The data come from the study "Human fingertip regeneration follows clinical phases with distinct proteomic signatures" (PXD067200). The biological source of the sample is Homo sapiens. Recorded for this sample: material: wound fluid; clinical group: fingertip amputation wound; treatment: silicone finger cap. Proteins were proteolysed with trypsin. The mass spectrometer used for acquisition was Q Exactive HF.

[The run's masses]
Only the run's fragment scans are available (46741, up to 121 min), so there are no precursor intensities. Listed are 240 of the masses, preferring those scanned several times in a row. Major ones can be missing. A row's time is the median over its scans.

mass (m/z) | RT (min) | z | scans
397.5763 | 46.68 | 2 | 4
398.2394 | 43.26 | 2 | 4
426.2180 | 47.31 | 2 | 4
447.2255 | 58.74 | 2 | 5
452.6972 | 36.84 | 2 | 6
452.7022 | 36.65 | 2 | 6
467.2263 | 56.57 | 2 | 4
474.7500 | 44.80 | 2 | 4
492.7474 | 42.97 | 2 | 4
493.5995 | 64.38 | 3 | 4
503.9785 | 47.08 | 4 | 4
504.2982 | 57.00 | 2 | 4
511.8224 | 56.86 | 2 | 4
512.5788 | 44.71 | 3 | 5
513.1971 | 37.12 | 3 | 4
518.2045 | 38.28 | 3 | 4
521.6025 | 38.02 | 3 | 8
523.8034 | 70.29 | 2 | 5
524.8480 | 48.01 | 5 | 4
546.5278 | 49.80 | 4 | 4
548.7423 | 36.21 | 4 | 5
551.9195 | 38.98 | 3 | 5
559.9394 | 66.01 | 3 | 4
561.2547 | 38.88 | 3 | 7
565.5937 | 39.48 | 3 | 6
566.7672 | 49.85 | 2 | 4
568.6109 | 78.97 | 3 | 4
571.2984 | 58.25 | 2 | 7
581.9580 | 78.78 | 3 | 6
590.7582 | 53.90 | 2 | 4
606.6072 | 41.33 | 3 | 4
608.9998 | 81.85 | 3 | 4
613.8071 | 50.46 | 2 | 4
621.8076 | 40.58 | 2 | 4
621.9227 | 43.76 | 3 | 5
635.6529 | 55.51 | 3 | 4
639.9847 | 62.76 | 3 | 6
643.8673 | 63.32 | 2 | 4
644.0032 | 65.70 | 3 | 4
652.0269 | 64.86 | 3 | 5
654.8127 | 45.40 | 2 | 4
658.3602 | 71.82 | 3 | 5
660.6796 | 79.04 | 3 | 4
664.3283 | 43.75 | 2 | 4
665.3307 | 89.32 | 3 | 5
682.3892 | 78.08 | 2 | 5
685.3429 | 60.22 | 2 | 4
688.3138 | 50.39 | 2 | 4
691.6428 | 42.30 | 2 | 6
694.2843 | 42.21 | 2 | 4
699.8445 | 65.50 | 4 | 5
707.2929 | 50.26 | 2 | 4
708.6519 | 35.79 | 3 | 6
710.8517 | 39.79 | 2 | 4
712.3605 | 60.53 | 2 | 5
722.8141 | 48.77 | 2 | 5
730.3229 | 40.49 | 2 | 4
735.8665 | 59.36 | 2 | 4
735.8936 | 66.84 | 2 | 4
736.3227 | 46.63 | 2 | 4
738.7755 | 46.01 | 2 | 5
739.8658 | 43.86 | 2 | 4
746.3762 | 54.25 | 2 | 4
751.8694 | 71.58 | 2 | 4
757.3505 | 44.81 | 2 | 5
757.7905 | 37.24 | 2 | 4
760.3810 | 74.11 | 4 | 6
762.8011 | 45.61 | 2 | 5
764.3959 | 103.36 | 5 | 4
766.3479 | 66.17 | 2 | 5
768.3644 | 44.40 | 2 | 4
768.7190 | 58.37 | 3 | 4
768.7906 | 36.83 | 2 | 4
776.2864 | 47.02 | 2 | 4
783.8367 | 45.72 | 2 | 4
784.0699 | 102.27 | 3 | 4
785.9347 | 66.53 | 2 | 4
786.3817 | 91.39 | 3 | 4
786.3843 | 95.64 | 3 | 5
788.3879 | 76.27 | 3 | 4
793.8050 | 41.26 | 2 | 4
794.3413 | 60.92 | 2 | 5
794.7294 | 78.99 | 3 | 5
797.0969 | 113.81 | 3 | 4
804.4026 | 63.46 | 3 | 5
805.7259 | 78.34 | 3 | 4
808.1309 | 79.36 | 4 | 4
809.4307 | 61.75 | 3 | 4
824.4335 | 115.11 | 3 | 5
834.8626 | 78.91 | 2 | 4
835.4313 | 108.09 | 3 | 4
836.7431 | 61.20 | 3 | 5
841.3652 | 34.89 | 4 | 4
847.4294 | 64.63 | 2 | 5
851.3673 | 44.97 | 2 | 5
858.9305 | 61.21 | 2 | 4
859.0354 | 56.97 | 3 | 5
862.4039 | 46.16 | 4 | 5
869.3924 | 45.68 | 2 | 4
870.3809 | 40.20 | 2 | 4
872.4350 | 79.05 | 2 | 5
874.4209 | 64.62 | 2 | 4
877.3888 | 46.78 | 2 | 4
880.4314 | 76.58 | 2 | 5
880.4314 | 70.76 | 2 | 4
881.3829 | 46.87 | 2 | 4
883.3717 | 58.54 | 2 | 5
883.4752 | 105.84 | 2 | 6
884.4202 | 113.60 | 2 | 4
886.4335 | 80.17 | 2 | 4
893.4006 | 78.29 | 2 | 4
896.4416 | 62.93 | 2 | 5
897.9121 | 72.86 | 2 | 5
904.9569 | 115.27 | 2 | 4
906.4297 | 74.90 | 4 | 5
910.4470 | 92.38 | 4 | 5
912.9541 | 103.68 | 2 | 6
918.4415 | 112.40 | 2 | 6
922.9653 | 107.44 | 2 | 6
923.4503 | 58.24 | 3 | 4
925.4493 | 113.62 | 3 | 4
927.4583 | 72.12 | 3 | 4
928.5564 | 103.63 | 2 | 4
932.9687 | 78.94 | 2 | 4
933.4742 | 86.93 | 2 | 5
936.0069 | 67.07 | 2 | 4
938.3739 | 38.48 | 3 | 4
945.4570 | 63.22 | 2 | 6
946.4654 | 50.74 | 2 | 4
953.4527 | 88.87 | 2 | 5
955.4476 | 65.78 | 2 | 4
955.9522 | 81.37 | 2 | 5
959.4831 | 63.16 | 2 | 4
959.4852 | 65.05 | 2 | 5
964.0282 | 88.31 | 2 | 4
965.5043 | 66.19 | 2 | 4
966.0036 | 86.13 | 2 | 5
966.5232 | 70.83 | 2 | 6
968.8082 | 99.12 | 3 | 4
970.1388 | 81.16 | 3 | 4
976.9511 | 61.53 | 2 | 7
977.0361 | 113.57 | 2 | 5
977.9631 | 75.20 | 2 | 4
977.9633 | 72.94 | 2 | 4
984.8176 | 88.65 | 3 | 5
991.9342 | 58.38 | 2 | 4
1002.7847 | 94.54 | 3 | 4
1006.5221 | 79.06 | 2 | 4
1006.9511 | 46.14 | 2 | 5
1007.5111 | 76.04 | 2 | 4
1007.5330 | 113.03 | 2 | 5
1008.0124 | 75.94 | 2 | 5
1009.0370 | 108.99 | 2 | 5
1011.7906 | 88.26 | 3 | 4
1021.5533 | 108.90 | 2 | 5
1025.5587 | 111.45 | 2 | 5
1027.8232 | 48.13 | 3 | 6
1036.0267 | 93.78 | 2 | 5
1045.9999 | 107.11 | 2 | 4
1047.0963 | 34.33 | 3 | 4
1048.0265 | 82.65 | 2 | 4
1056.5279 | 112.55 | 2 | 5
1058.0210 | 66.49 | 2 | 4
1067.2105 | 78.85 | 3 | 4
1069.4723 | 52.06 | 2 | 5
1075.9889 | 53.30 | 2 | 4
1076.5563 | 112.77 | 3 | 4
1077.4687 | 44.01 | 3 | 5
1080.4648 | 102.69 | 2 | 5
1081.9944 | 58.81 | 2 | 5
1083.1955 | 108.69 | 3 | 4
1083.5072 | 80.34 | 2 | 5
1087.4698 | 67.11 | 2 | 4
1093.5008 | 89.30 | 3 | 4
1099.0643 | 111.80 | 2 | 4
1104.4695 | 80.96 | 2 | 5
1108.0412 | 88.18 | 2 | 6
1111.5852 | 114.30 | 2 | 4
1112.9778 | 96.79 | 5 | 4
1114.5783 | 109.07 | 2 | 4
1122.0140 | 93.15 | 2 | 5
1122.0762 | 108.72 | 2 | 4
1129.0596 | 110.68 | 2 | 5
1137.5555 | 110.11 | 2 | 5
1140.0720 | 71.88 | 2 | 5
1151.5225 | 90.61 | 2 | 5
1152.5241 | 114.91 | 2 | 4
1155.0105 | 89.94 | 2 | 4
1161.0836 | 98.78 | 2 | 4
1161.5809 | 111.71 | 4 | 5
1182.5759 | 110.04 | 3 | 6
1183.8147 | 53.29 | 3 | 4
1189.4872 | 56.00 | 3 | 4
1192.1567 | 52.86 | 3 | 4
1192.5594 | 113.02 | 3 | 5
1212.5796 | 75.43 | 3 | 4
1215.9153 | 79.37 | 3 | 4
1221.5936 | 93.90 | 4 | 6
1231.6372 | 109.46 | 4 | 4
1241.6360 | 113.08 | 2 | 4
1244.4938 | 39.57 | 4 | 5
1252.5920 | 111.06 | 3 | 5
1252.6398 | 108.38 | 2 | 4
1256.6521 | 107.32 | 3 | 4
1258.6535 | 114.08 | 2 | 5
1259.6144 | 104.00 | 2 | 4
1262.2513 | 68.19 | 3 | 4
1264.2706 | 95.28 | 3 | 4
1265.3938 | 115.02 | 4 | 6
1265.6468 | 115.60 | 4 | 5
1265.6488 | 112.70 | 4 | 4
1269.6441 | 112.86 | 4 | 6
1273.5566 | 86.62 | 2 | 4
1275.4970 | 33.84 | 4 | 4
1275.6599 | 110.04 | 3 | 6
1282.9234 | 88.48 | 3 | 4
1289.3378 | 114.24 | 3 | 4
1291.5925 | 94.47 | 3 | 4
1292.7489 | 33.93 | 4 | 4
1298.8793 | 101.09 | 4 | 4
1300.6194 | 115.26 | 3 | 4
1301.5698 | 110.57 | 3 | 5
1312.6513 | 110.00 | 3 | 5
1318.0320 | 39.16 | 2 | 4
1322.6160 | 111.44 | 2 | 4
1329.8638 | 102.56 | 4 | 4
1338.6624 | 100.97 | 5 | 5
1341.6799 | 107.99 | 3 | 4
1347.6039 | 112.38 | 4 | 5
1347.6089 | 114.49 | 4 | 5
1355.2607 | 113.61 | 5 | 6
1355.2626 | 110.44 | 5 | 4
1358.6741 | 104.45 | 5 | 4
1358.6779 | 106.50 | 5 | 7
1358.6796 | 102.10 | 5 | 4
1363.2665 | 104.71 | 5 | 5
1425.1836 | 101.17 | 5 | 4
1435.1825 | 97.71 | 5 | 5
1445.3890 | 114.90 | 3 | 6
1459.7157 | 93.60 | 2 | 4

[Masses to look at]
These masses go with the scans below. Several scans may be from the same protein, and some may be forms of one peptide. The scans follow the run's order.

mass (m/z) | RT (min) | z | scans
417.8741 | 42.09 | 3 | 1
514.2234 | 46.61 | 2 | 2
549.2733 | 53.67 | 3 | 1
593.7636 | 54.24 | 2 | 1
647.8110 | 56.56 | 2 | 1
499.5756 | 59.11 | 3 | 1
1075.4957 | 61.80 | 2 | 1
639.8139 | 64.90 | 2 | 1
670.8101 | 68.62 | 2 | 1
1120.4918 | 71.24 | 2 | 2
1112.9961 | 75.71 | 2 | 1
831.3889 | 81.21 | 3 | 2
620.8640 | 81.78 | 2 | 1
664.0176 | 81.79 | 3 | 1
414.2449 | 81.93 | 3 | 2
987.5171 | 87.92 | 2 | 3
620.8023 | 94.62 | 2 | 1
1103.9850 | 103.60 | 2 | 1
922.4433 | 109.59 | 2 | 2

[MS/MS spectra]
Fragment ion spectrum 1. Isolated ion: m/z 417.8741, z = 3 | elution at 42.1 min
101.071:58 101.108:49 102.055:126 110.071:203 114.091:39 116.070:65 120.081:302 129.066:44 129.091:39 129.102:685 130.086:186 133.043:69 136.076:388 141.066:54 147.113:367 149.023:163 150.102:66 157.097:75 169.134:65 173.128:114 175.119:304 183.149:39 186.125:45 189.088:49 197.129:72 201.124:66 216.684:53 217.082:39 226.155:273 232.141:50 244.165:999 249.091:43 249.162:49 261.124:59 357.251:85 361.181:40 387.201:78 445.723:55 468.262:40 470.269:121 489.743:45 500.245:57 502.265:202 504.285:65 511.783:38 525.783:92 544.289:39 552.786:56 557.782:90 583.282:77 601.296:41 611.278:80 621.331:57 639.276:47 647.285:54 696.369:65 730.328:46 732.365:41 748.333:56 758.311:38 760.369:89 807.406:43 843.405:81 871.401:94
Plausible peptides:
- M(ox)TLRDDM(ox)IPK: 0.99
Protein: Bactericidal permeability-increasing protein (BPI, P17213)
Assignments:
101.108,imm(K)
129.102,y1-H2O
130.086,y1-NH3
147.113,y1
226.155,y2-H2O
244.165,y2
249.091,b2
357.251,y3
445.723,y7++
470.269,y8-CH4SO++
500.245,int(LRDD)
502.265,y8++
504.285,y4
552.786,y9++
601.296,y5-H2O
748.333,b6

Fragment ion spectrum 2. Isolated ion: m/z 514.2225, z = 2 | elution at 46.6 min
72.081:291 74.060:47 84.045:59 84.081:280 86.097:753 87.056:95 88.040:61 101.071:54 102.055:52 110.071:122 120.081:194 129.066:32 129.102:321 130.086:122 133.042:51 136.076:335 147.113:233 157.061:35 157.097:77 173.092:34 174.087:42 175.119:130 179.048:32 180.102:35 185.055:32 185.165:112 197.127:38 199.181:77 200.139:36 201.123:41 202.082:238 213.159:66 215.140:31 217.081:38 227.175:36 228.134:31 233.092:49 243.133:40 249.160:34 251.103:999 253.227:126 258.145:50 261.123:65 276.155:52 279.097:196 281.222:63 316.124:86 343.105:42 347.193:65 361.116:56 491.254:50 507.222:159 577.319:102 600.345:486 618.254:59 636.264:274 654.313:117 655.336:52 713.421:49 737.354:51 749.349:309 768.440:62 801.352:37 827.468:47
Plausible peptides:
- DYIEC(cam)AEK: 0.99
Protein: Serpin B7 (SERPINB7, O75635)
Assignments:
84.045,imm(E-H2O)
84.081,imm(K-NH3)
86.097,imm(L/I)
88.040,a1
102.055,imm(E)
129.102,y1-H2O
130.086,y1-NH3
133.042,imm(C(cam))
136.076,imm(Y)
147.113,y1
215.140,int(IE-CO)
243.133,int(IE)
251.103,a2
258.145,y2-H2O
276.155,y2
279.097,b2
343.105,int(EC(cam)A-H2O)
347.193,y3
361.116,int(EC(cam)A)
507.222,y4
618.254,y5-H2O
636.264,y5
749.349,y6

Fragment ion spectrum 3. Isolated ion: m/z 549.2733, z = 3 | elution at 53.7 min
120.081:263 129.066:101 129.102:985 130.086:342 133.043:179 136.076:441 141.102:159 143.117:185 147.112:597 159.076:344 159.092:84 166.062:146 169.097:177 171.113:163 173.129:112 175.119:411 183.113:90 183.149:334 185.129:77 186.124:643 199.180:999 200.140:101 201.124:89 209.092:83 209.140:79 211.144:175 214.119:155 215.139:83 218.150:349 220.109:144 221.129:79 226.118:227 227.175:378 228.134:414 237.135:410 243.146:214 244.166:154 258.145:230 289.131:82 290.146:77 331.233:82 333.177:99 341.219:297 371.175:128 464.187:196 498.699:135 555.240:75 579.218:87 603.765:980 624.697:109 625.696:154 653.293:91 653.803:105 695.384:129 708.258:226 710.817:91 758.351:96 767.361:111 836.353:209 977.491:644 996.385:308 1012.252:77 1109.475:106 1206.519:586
Plausible peptides:
- ILNVPLC(cam)KEDC(cam)ER: 0.99
Protein: Folate receptor gamma (FOLR3, P41439)
Assignments:
133.043,imm(C(cam))
175.119,y1
199.180,a2
227.175,b2
341.219,b3
371.175,int(PLC(cam))
464.187,y3
498.699,y7++
555.240,y8++
579.218,y4
603.765,y9++
653.293,y10++
708.258,y5
758.351,y12-NH3++
836.353,y6
996.385,y7
1109.475,y8
1206.519,y9

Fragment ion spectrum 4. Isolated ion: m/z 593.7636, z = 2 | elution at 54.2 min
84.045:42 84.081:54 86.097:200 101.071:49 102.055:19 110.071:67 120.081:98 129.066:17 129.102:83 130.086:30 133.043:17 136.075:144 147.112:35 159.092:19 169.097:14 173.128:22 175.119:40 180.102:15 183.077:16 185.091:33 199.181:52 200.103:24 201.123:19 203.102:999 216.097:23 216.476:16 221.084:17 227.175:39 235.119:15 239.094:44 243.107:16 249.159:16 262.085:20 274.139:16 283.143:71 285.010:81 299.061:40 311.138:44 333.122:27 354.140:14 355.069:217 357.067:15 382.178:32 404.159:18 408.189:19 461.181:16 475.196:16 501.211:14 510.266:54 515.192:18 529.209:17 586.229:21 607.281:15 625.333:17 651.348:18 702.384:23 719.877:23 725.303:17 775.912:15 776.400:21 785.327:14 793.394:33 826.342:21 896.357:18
Plausible peptides:
- FYAAAM(ox)NAGAPS: 0.60
Protein: Folate receptor gamma (FOLR3, P41439), if the peptide is right
Assignments:
101.071,int(AG-CO)
120.081,imm(F)
129.066,int(AG)
136.075,imm(Y)
169.097,int(AP)
185.091,y2-H2O
200.103,int(AGA)
203.102,y2
243.107,int(NAG)
262.085,int(M(ox)N)
274.139,y3
283.143,a2
311.138,b2
333.122,int(AM(ox)N)
382.178,b3
404.159,int(AAM(ox)N)
785.327,b7
896.357,b9-NH3

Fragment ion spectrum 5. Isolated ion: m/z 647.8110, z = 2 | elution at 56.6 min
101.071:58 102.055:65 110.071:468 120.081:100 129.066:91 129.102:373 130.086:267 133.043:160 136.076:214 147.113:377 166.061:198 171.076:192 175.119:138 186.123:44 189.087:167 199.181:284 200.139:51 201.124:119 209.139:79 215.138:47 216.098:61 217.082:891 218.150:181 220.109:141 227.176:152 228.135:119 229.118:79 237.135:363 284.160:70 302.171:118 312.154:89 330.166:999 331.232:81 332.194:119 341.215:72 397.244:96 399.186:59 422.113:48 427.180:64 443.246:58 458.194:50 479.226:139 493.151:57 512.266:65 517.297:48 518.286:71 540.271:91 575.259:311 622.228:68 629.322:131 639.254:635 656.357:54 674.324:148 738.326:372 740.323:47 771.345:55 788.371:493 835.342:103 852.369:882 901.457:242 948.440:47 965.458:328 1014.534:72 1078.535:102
Plausible peptides:
- TDLLNVC(cam)M(ox)NAK: 0.99
Protein: Folate receptor gamma (FOLR3, P41439)
Assignments:
129.102,y1-H2O
130.086,y1-NH3
133.043,imm(C(cam))
147.113,y1
189.087,a2
199.181,int(LL-CO)
200.139,y2-H2O
201.124,y2-NH3
217.082,b2
218.150,y2
227.176,int(LL)
228.135,int(LN)
229.118,int(DL)
302.171,a3
312.154,b3-H2O
330.166,b3
332.194,y3
341.215,int(LLN)
422.113,int(C(cam)M(ox)N)
443.246,b4
479.226,y4
493.151,int(C(cam)M(ox)NA)
540.271,b5-NH3
575.259,y5-CH4SO
622.228,y5-NH3
639.254,y5
656.357,b6
674.324,y6-CH4SO
738.326,y6
788.371,y7-CH4SO
835.342,y7-NH3
852.369,y7
901.457,y8-CH4SO
948.440,y8-NH3
965.458,y8
1014.534,y9-CH4SO
1078.535,y9

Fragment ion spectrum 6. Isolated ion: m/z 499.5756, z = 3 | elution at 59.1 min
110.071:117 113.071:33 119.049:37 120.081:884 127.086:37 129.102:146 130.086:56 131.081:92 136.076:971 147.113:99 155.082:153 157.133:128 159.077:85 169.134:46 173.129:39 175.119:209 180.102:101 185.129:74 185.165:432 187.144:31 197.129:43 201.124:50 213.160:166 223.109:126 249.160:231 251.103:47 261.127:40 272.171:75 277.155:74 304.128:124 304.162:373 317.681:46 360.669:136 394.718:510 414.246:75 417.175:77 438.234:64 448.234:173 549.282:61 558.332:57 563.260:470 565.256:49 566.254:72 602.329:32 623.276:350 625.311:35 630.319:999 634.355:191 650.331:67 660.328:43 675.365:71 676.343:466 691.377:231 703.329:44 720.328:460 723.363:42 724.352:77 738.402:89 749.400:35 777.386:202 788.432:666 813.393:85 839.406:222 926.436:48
Plausible peptides:
- RGTVTDFPGFDER: 0.99
Protein: Annexin A5 (ANXA5, P08758)
Assignments:
120.081,imm(F)
175.119,y1
304.162,y2
360.669,y6++
414.246,b4
417.175,int(DFPG)
566.254,y4
602.329,a6
623.276,y5
630.319,b6
720.328,y6
777.386,b7

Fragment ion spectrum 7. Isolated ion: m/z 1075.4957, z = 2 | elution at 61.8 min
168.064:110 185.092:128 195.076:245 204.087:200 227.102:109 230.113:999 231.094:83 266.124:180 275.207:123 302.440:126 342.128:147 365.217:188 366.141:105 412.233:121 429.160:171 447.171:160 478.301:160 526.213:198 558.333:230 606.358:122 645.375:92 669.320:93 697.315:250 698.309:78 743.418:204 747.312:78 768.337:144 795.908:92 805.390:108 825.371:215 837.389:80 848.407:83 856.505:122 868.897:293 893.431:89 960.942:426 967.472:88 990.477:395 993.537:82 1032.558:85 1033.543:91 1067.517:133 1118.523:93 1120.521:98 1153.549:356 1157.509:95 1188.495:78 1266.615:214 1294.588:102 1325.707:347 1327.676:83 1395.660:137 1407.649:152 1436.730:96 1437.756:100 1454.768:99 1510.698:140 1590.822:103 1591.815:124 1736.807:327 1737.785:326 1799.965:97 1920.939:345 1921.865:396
Plausible peptides:
- TQPSPEDELYGQC(cam)SPWKK: 0.99
Protein: Folate receptor gamma (FOLR3, P41439)
Assignments:
230.113,b2
275.207,y2
342.128,int(PED)
412.233,int(PWK)
429.160,int(SPED)
526.213,int(PSPED)
558.333,y4
645.375,y5
747.312,int(PEDELY)
805.390,y6
868.897,y14++
960.942,y16++
990.477,y8
1153.549,y9
1266.615,y10
1395.660,y11
1510.698,y12
1736.807,y14

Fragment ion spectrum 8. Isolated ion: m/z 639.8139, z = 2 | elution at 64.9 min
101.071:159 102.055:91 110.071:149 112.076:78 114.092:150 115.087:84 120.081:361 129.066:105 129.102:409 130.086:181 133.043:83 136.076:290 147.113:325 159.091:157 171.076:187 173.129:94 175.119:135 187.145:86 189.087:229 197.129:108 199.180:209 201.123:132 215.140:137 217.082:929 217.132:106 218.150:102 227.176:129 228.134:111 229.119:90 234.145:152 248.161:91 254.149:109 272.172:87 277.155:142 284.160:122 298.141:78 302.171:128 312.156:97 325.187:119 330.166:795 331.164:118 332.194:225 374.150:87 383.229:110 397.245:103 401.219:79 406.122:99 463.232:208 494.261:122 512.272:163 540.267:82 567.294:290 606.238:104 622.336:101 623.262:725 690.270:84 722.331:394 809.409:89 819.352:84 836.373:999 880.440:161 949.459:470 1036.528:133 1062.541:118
Against scan 5, the neutral mass is about 15.99 Da lighter. Recurring here: scan 5's b2, b3, y1, y2 and y3. Moved by the same mass: scan 5's y4 to 463.232, y5 to 623.262, y6 to 722.331, y7 to 836.373, y8 to 949.459.
Plausible peptides:
- TDLLNVC(cam)MNAK: 0.99
Protein: Folate receptor gamma (FOLR3, P41439)
Assignments:
129.102,y1-H2O
130.086,y1-NH3
133.043,imm(C(cam))
147.113,y1
189.087,a2
199.180,int(LL-CO)
201.123,y2-NH3
217.082,b2
218.150,y2
227.176,int(LL)
228.134,int(LN)
229.119,int(DL)
302.171,a3
312.156,b3-H2O
330.166,b3
332.194,y3
374.150,int(NVC(cam))
406.122,int(C(cam)MN)
463.232,y4
540.267,b5-NH3
606.238,y5-NH3
623.262,y5
722.331,y6
819.352,y7-NH3
836.373,y7
949.459,y8
1062.541,y9

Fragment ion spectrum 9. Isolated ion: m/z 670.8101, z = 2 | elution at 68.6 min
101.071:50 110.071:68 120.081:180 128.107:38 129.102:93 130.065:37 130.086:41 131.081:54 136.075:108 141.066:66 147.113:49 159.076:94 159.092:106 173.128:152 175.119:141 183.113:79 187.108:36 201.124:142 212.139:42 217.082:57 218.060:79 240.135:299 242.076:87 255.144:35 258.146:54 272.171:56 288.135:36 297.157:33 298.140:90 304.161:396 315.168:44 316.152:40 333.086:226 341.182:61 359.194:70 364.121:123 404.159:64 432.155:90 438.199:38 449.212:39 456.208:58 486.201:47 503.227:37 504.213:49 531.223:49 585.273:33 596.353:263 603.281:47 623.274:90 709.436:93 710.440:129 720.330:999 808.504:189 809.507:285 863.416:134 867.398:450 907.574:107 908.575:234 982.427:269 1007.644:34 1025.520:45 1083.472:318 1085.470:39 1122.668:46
Compared with scan 6, this peptide measures about 156.10 Da lighter. The peaks in common include that scan's y1, y2, y5 and y6. Moved by the same mass: that scan's b4 to 258.146 (b3 here).
Plausible peptides:
- GTVTDFPGFDER: 0.99
Protein: Annexin A5 (ANXA5, P08758)
Assignments:
120.081,imm(F)
131.081,a2
141.066,b2-H2O
159.076,b2
173.128,int(TV-CO)
175.119,y1
183.113,int(TV-H2O)
201.124,int(TV)
217.082,int(TD)
240.135,b3-H2O
258.146,b3
298.140,int(VTD-H2O)
304.161,y2
316.152,int(VTD)
341.182,b4-H2O
359.194,b4
456.208,b5-H2O
603.281,b6-H2O
623.274,y5
720.330,y6
867.398,y7
982.427,y8
1083.472,y9

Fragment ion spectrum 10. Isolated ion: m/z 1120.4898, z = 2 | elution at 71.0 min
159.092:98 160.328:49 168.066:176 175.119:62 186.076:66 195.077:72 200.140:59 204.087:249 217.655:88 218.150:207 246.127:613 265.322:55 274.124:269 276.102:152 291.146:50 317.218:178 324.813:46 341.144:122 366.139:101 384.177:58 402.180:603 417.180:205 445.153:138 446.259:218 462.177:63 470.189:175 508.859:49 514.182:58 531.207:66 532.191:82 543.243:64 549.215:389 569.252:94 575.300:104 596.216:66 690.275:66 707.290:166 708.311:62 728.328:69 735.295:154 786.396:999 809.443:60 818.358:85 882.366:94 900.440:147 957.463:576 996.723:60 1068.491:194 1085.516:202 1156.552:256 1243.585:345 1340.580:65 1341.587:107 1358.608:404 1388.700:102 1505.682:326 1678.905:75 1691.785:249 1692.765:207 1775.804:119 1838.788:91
Plausible peptides:
- C(cam)IQM(ox)WFDSAQGNPNEEVAK: 0.99
Protein: Folate receptor gamma (FOLR3, P41439)
Assignments:
159.092,imm(W)
200.140,y2-H2O
218.150,y2
246.127,a2
274.124,b2
276.102,int(QM(ox))
317.218,y3
341.144,int(PNE)
402.180,b3
446.259,y4
462.177,int(QM(ox)W)
470.189,int(PNEE)
531.207,b4-H2O
532.191,b4-NH3
549.215,b4
569.252,int(PNEEV)
575.300,y5
596.216,int(M(ox)WFD)
735.295,b5
786.396,y7
818.358,b6-CH4SO
882.366,b6
900.440,y8
957.463,y9
1068.491,y10-NH3
1085.516,y10
1156.552,y11
1243.585,y12
1341.587,y13-NH3
1358.608,y13
1505.682,y14
1691.785,y15
1838.788,y16

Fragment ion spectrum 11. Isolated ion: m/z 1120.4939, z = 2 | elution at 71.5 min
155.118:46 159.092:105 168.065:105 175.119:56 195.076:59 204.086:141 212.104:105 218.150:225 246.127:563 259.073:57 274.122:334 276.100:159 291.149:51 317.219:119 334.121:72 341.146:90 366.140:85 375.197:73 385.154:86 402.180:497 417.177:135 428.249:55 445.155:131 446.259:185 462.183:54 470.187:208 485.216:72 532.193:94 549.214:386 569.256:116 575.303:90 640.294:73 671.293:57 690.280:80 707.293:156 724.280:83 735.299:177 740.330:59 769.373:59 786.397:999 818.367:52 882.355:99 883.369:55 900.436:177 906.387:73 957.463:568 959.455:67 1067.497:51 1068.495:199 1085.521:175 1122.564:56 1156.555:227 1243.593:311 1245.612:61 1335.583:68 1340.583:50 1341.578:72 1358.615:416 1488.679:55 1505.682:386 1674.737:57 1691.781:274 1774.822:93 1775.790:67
The same precursor as scan 10. Recurring here: scan 10's y8, y9, y10, y11, y12, y13, y14 and y15.
Plausible peptides:
- C(cam)IQM(ox)WFDSAQGNPNEEVAK: 0.99
Protein: Folate receptor gamma (FOLR3, P41439)
Assignments:
159.092,imm(W)
212.104,int(NP)
218.150,y2
246.127,a2
274.122,b2
276.100,int(QM(ox))
317.219,y3
334.121,int(M(ox)W)
341.146,int(PNE)
385.154,b3-NH3
402.180,b3
428.249,y4-H2O
446.259,y4
462.183,int(QM(ox)W)
470.187,int(PNEE)
485.216,b4-CH4SO
532.193,b4-NH3
549.214,b4
569.256,int(PNEEV)
575.303,y5
640.294,int(PNEEVA)
671.293,y13-NH3++
735.299,b5
769.373,y7-NH3
786.397,y7
818.367,b6-CH4SO
882.355,b6
900.436,y8
957.463,y9
1067.497,y10-H2O
1068.495,y10-NH3
1085.521,y10
1156.555,y11
1243.593,y12
1341.578,y13-NH3
1358.615,y13
1505.682,y14
1674.737,y15-NH3
1691.781,y15

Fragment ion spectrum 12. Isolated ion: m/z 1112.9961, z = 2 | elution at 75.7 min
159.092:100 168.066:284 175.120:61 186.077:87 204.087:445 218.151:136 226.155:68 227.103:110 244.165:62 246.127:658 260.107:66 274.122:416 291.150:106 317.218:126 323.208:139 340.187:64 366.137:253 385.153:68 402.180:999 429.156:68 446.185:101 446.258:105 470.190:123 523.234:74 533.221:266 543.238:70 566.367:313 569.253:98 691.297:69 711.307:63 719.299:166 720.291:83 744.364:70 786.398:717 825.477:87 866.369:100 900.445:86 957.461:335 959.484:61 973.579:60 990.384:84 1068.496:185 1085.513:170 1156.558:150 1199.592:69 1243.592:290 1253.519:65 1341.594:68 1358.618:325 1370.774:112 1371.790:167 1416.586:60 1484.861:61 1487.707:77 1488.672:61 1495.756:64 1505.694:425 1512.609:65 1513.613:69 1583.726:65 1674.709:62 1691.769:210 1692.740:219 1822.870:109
Plausible peptides:
- C(cam)IQMWFDSAQGNPNEEVAK at M+1: 0.99
Protein: Folate receptor gamma (FOLR3, P41439)
Assignments:
159.092,imm(W)
218.151,y2
246.127,a2
260.107,int(QM)
274.122,b2
317.218,y3
385.153,b3-NH3
402.180,b3
446.185,int(QMW)
446.258,y4
470.190,int(PNEE)
533.221,b4
569.253,int(PNEEV)
719.299,b5
786.398,y7
866.369,b6
900.445,y8
957.461,y9
1068.496,y10-NH3
1085.513,y10
1156.558,y11
1243.592,y12
1341.594,y13-NH3
1358.618,y13
1488.672,y14-NH3
1505.694,y14
1691.769,y15

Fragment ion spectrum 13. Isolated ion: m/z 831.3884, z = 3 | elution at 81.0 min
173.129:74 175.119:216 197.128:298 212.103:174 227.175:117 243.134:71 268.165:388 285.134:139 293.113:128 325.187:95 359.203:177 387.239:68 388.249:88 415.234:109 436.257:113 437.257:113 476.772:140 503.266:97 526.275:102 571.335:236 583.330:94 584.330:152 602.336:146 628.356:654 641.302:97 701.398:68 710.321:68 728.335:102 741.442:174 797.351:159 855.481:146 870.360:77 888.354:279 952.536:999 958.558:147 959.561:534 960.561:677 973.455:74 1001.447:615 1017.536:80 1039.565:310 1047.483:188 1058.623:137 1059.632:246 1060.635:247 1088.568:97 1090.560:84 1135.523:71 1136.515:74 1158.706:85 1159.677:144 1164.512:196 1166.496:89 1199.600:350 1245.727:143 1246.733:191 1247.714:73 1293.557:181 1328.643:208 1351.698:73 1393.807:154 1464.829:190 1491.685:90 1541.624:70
Plausible peptides:
- HFIQDSC(cam)LYEC(cam)SPNLGPWIR: 0.99
Protein: Folate receptor gamma (FOLR3, P41439)
Assignments:
175.119,y1
212.103,int(PN)
268.165,int(LGP)
285.134,b2
293.113,int(YE)
325.187,int(PNL)
476.772,y8++
526.275,b4
571.335,y4
628.356,y5
641.302,b5
710.321,b6-H2O
728.335,b6
741.442,y6
855.481,y7
870.360,b7-H2O
952.536,y8
973.455,a8
1001.447,b8
1039.565,y9
1136.515,a9
1164.512,b9
1199.600,y10
1293.557,b10
1328.643,y11

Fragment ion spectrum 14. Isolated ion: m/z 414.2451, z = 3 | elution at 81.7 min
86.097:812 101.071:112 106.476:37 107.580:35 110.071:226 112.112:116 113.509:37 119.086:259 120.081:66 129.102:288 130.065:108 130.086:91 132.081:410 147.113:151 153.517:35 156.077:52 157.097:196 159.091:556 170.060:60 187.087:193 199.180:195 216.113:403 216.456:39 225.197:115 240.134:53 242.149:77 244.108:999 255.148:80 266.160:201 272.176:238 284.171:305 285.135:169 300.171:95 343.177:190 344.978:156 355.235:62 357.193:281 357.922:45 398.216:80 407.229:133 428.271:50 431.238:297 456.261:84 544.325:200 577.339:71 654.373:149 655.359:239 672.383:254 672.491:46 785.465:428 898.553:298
Plausible peptides:
- VGWLIQLFHK: 0.99
Protein: Bactericidal permeability-increasing protein (BPI, P17213)
Assignments:
86.097,imm(L/I)
101.071,imm(Q)
110.071,imm(H)
120.081,imm(F)
129.102,a2
130.086,y1-NH3
147.113,y1
157.097,b2
159.091,imm(W)
216.113,int(GW-CO)
242.149,int(IQ)
244.108,int(GW)
266.160,y2-H2O
272.176,int(WL-CO)
284.171,y2
285.135,int(FH)
300.171,int(WL)
343.177,b3
355.235,int(LIQ)
357.193,int(GWL)
398.216,int(LFH)
431.238,y3
456.261,b4
544.325,y4
655.359,y5-NH3
672.383,y5
785.465,y6
898.553,y7

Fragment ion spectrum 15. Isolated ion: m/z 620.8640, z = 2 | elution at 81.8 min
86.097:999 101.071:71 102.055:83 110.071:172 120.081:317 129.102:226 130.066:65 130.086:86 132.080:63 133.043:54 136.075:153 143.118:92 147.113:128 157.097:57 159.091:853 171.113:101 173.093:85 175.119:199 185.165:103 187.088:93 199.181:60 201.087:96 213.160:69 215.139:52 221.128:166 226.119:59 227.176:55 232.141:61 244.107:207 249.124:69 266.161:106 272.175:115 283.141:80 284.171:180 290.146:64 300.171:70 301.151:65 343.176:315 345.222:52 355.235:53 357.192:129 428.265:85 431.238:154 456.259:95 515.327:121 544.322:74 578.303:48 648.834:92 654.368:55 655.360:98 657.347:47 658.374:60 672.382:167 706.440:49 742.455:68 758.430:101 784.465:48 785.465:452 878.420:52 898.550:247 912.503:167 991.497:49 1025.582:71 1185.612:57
Same neutral mass as scan 14, at another charge and at about the same time. Recurring here: scan 14's b4, y1, y2, y3, y4, y5, y6 and y7.
Plausible peptides:
- VGWLIQLFHK: 0.99
Protein: Bactericidal permeability-increasing protein (BPI, P17213)
Assignments:
86.097,imm(L/I)
101.071,imm(Q)
110.071,imm(H)
120.081,imm(F)
129.102,a2
130.086,y1-NH3
147.113,y1
157.097,b2
159.091,imm(W)
199.181,int(LI-CO)
227.176,int(LI)
244.107,int(GW)
266.161,y2-H2O
272.175,int(WL-CO)
284.171,y2
300.171,int(WL)
343.176,b3
355.235,int(LIQ)
357.192,int(GWL)
428.265,a4
431.238,y3
456.259,b4
544.322,y4
655.360,y5-NH3
672.382,y5
785.465,y6
898.550,y7

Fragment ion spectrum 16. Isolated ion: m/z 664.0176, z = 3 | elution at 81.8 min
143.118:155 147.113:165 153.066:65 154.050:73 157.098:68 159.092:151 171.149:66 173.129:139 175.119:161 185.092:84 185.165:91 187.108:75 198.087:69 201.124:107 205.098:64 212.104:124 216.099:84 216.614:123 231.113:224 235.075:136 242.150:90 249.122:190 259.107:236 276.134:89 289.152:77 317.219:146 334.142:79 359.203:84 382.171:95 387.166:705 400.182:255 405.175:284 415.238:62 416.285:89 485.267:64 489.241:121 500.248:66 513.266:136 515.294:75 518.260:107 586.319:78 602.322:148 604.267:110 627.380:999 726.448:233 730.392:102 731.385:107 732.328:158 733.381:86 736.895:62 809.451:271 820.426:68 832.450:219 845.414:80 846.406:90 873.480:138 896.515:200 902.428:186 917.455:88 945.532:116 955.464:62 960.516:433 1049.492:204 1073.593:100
Plausible peptides:
- EFQLPSSQISM(ox)VPNVGLK: 0.99
Protein: Bactericidal permeability-increasing protein (BPI, P17213)
Assignments:
147.113,y1
157.098,int(VG)
173.129,int(IS-CO)
185.092,int(PS)
198.087,int(SQ-H2O)
201.124,int(IS)
212.104,int(PN)
216.099,int(SQ)
235.075,int(SM(ox))
242.150,int(QL)
249.122,a2
259.107,b2-H2O
276.134,int(FQ)
317.219,y3
334.142,int(SM(ox)V)
387.166,b3-H2O
400.182,int(PSSQ)
405.175,b3
416.285,y4
500.248,b4-H2O
513.266,int(PSSQI)
518.260,b4
627.380,y6
726.448,y7
736.895,y14++
873.480,y8
896.515,y9-CH4SO
960.516,y9
1073.593,y10

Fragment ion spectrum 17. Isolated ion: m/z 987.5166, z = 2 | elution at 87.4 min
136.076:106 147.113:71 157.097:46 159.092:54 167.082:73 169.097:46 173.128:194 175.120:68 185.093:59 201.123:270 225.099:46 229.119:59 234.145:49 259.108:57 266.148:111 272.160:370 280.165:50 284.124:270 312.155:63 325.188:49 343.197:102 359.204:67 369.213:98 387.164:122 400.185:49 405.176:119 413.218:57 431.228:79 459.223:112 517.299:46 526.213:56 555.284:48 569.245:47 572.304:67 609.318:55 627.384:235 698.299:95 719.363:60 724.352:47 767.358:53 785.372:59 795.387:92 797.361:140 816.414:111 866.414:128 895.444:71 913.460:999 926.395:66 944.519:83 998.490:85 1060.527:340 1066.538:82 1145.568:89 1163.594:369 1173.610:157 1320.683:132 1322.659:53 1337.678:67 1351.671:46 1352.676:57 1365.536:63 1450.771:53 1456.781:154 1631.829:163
Against scan 16, this peptide measures about 16.01 Da lighter. The peaks in common include scan 16's b3, y1 and y6. Moved by the same mass: that scan's y9 to 944.519.
Plausible peptides:
- EFQLPSSQISMVPNVGLK: 0.90
Protein: Bactericidal permeability-increasing protein (BPI, P17213)
Assignments:
147.113,y1
259.108,b2-H2O
387.164,b3-H2O
405.176,b3
627.384,y6
944.519,y9
1456.781,y14

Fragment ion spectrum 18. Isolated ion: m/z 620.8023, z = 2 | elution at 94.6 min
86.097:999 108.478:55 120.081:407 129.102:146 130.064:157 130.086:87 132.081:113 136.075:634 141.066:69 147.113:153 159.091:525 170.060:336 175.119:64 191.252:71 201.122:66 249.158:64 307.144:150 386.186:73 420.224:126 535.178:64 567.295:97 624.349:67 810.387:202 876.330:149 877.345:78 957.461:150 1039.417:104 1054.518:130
Plausible peptides:
- WPFGWFLC(cam)K: 0.99
Protein: fMet-Leu-Phe receptor (FPR1, P21462) (or a close relative)
Assignments:
86.097,imm(L/I)
120.081,imm(F)
129.102,y1-H2O
130.086,y1-NH3
147.113,y1
159.091,imm(W)
307.144,y2
420.224,y3
567.295,y4
810.387,y6
957.461,y7
1054.518,y8

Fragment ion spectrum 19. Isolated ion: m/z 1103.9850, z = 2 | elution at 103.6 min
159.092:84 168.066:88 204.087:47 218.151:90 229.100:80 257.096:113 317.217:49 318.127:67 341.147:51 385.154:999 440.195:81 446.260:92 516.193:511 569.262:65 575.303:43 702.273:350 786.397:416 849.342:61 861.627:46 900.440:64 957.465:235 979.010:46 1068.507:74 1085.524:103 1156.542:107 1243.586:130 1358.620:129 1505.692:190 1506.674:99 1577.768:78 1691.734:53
Relative to scan 10, the neutral mass is about 33.01 Da lighter. Recurring here: scan 10's y7, y8, y9, y10, y11, y12, y13 and y14. Shifted by that mass: scan 10's b4 to 516.193, b5 to 702.273, b6 to 849.342.
Plausible peptides:
- C(pyrocam)IQMWFDSAQGNPNEEVAK: 0.75
Protein: Folate receptor gamma (FOLR3, P41439), if the peptide is right
Assignments:
159.092,imm(W)
218.151,y2
229.100,a2
257.096,b2
317.217,y3
318.127,int(MW)
341.147,int(PNE)
385.154,b3
446.260,y4
516.193,b4
575.303,y5
702.273,b5
786.397,y7
849.342,b6
900.440,y8
957.465,y9
1068.507,y10-NH3
1085.524,y10
1156.542,y11
1243.586,y12
1358.620,y13
1505.692,y14

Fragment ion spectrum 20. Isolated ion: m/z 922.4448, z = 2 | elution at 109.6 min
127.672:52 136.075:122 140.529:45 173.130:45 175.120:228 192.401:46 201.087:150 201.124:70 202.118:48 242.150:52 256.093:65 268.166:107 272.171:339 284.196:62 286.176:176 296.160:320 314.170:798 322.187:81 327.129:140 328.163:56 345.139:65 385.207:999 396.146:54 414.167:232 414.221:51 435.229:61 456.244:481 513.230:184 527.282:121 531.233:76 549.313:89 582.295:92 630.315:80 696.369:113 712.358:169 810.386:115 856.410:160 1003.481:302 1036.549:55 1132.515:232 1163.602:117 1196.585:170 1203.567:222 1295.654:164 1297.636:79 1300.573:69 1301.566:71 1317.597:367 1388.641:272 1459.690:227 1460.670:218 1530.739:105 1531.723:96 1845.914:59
Plausible peptides:
- (ac)-ASLAAANAEFC(cam)FNLFR: 0.99
Protein: Serpin B7 (SERPINB7, O75635)
Assignments:
175.120,y1
201.087,b2
201.124,int(SL)
286.176,a3
296.160,b3-H2O
314.170,b3
322.187,y2
328.163,int(AAAN)
385.207,b4
456.244,b5
527.282,b6
549.313,y4
712.358,b8
856.410,y6
1003.481,y7
1132.515,y8
1203.567,y9
1300.573,y10-NH3
1301.566,y10-NH3 M+1
1317.597,y10
1388.641,y11
1459.690,y12

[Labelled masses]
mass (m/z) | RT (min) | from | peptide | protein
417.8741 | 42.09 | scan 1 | M(ox)TLRDDM(ox)IPK | BPI
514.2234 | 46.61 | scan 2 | DYIEC(cam)AEK | SERPINB7
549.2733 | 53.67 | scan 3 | ILNVPLC(cam)KEDC(cam)ER | FOLR3
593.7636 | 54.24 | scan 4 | FYAAAM(ox)NAGAPS (uncertain) | FOLR3, if the peptide is right
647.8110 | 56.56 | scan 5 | TDLLNVC(cam)M(ox)NAK | FOLR3
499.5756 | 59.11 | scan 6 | RGTVTDFPGFDER | ANXA5
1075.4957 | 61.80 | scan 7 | TQPSPEDELYGQC(cam)SPWKK | FOLR3
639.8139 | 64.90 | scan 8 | TDLLNVC(cam)MNAK | FOLR3
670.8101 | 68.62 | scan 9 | GTVTDFPGFDER | ANXA5
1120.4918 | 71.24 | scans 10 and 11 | C(cam)IQM(ox)WFDSAQGNPNEEVAK | FOLR3
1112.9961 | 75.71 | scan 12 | C(cam)IQMWFDSAQGNPNEEVAK at M+1 | FOLR3
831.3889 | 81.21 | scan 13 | HFIQDSC(cam)LYEC(cam)SPNLGPWIR | FOLR3
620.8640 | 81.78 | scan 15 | VGWLIQLFHK | BPI
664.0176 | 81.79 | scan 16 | EFQLPSSQISM(ox)VPNVGLK | BPI
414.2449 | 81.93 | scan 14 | VGWLIQLFHK | BPI
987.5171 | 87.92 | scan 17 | EFQLPSSQISMVPNVGLK | BPI
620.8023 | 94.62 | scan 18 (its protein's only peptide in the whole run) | WPFGWFLC(cam)K | FPR1 (or a close relative) (rests on one peptide)
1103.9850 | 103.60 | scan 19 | C(pyrocam)IQMWFDSAQGNPNEEVAK (uncertain) | FOLR3, if the peptide is right
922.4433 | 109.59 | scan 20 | (ac)-ASLAAANAEFC(cam)FNLFR | SERPINB7

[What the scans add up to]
- Scans 1, 14, 15, 16 and 17: 3 peptides of Bactericidal permeability-increasing protein (BPI, P17213). These scans cover residues 91-108, 182-191 and 309-318 of its 487 residues.
- Scans 2 and 20: 2 peptides of Serpin B7 (SERPINB7, O75635). These scans cover residues 2-17 and 113-120 of its 380 residues.
- Scans 3, 5, 7, 8, 10, 11, 12 and 13: 5 peptides of Folate receptor gamma (FOLR3, P41439). These scans cover residues 31-41, 45-62, 99-118, 129-141 and 209-227 of its 245 residues. Scans 4 and 19 may belong here too.
- Scans 6 and 9: 2 peptides of Annexin A5 (ANXA5, P08758). These scans cover residues 6-18 of its 320 residues.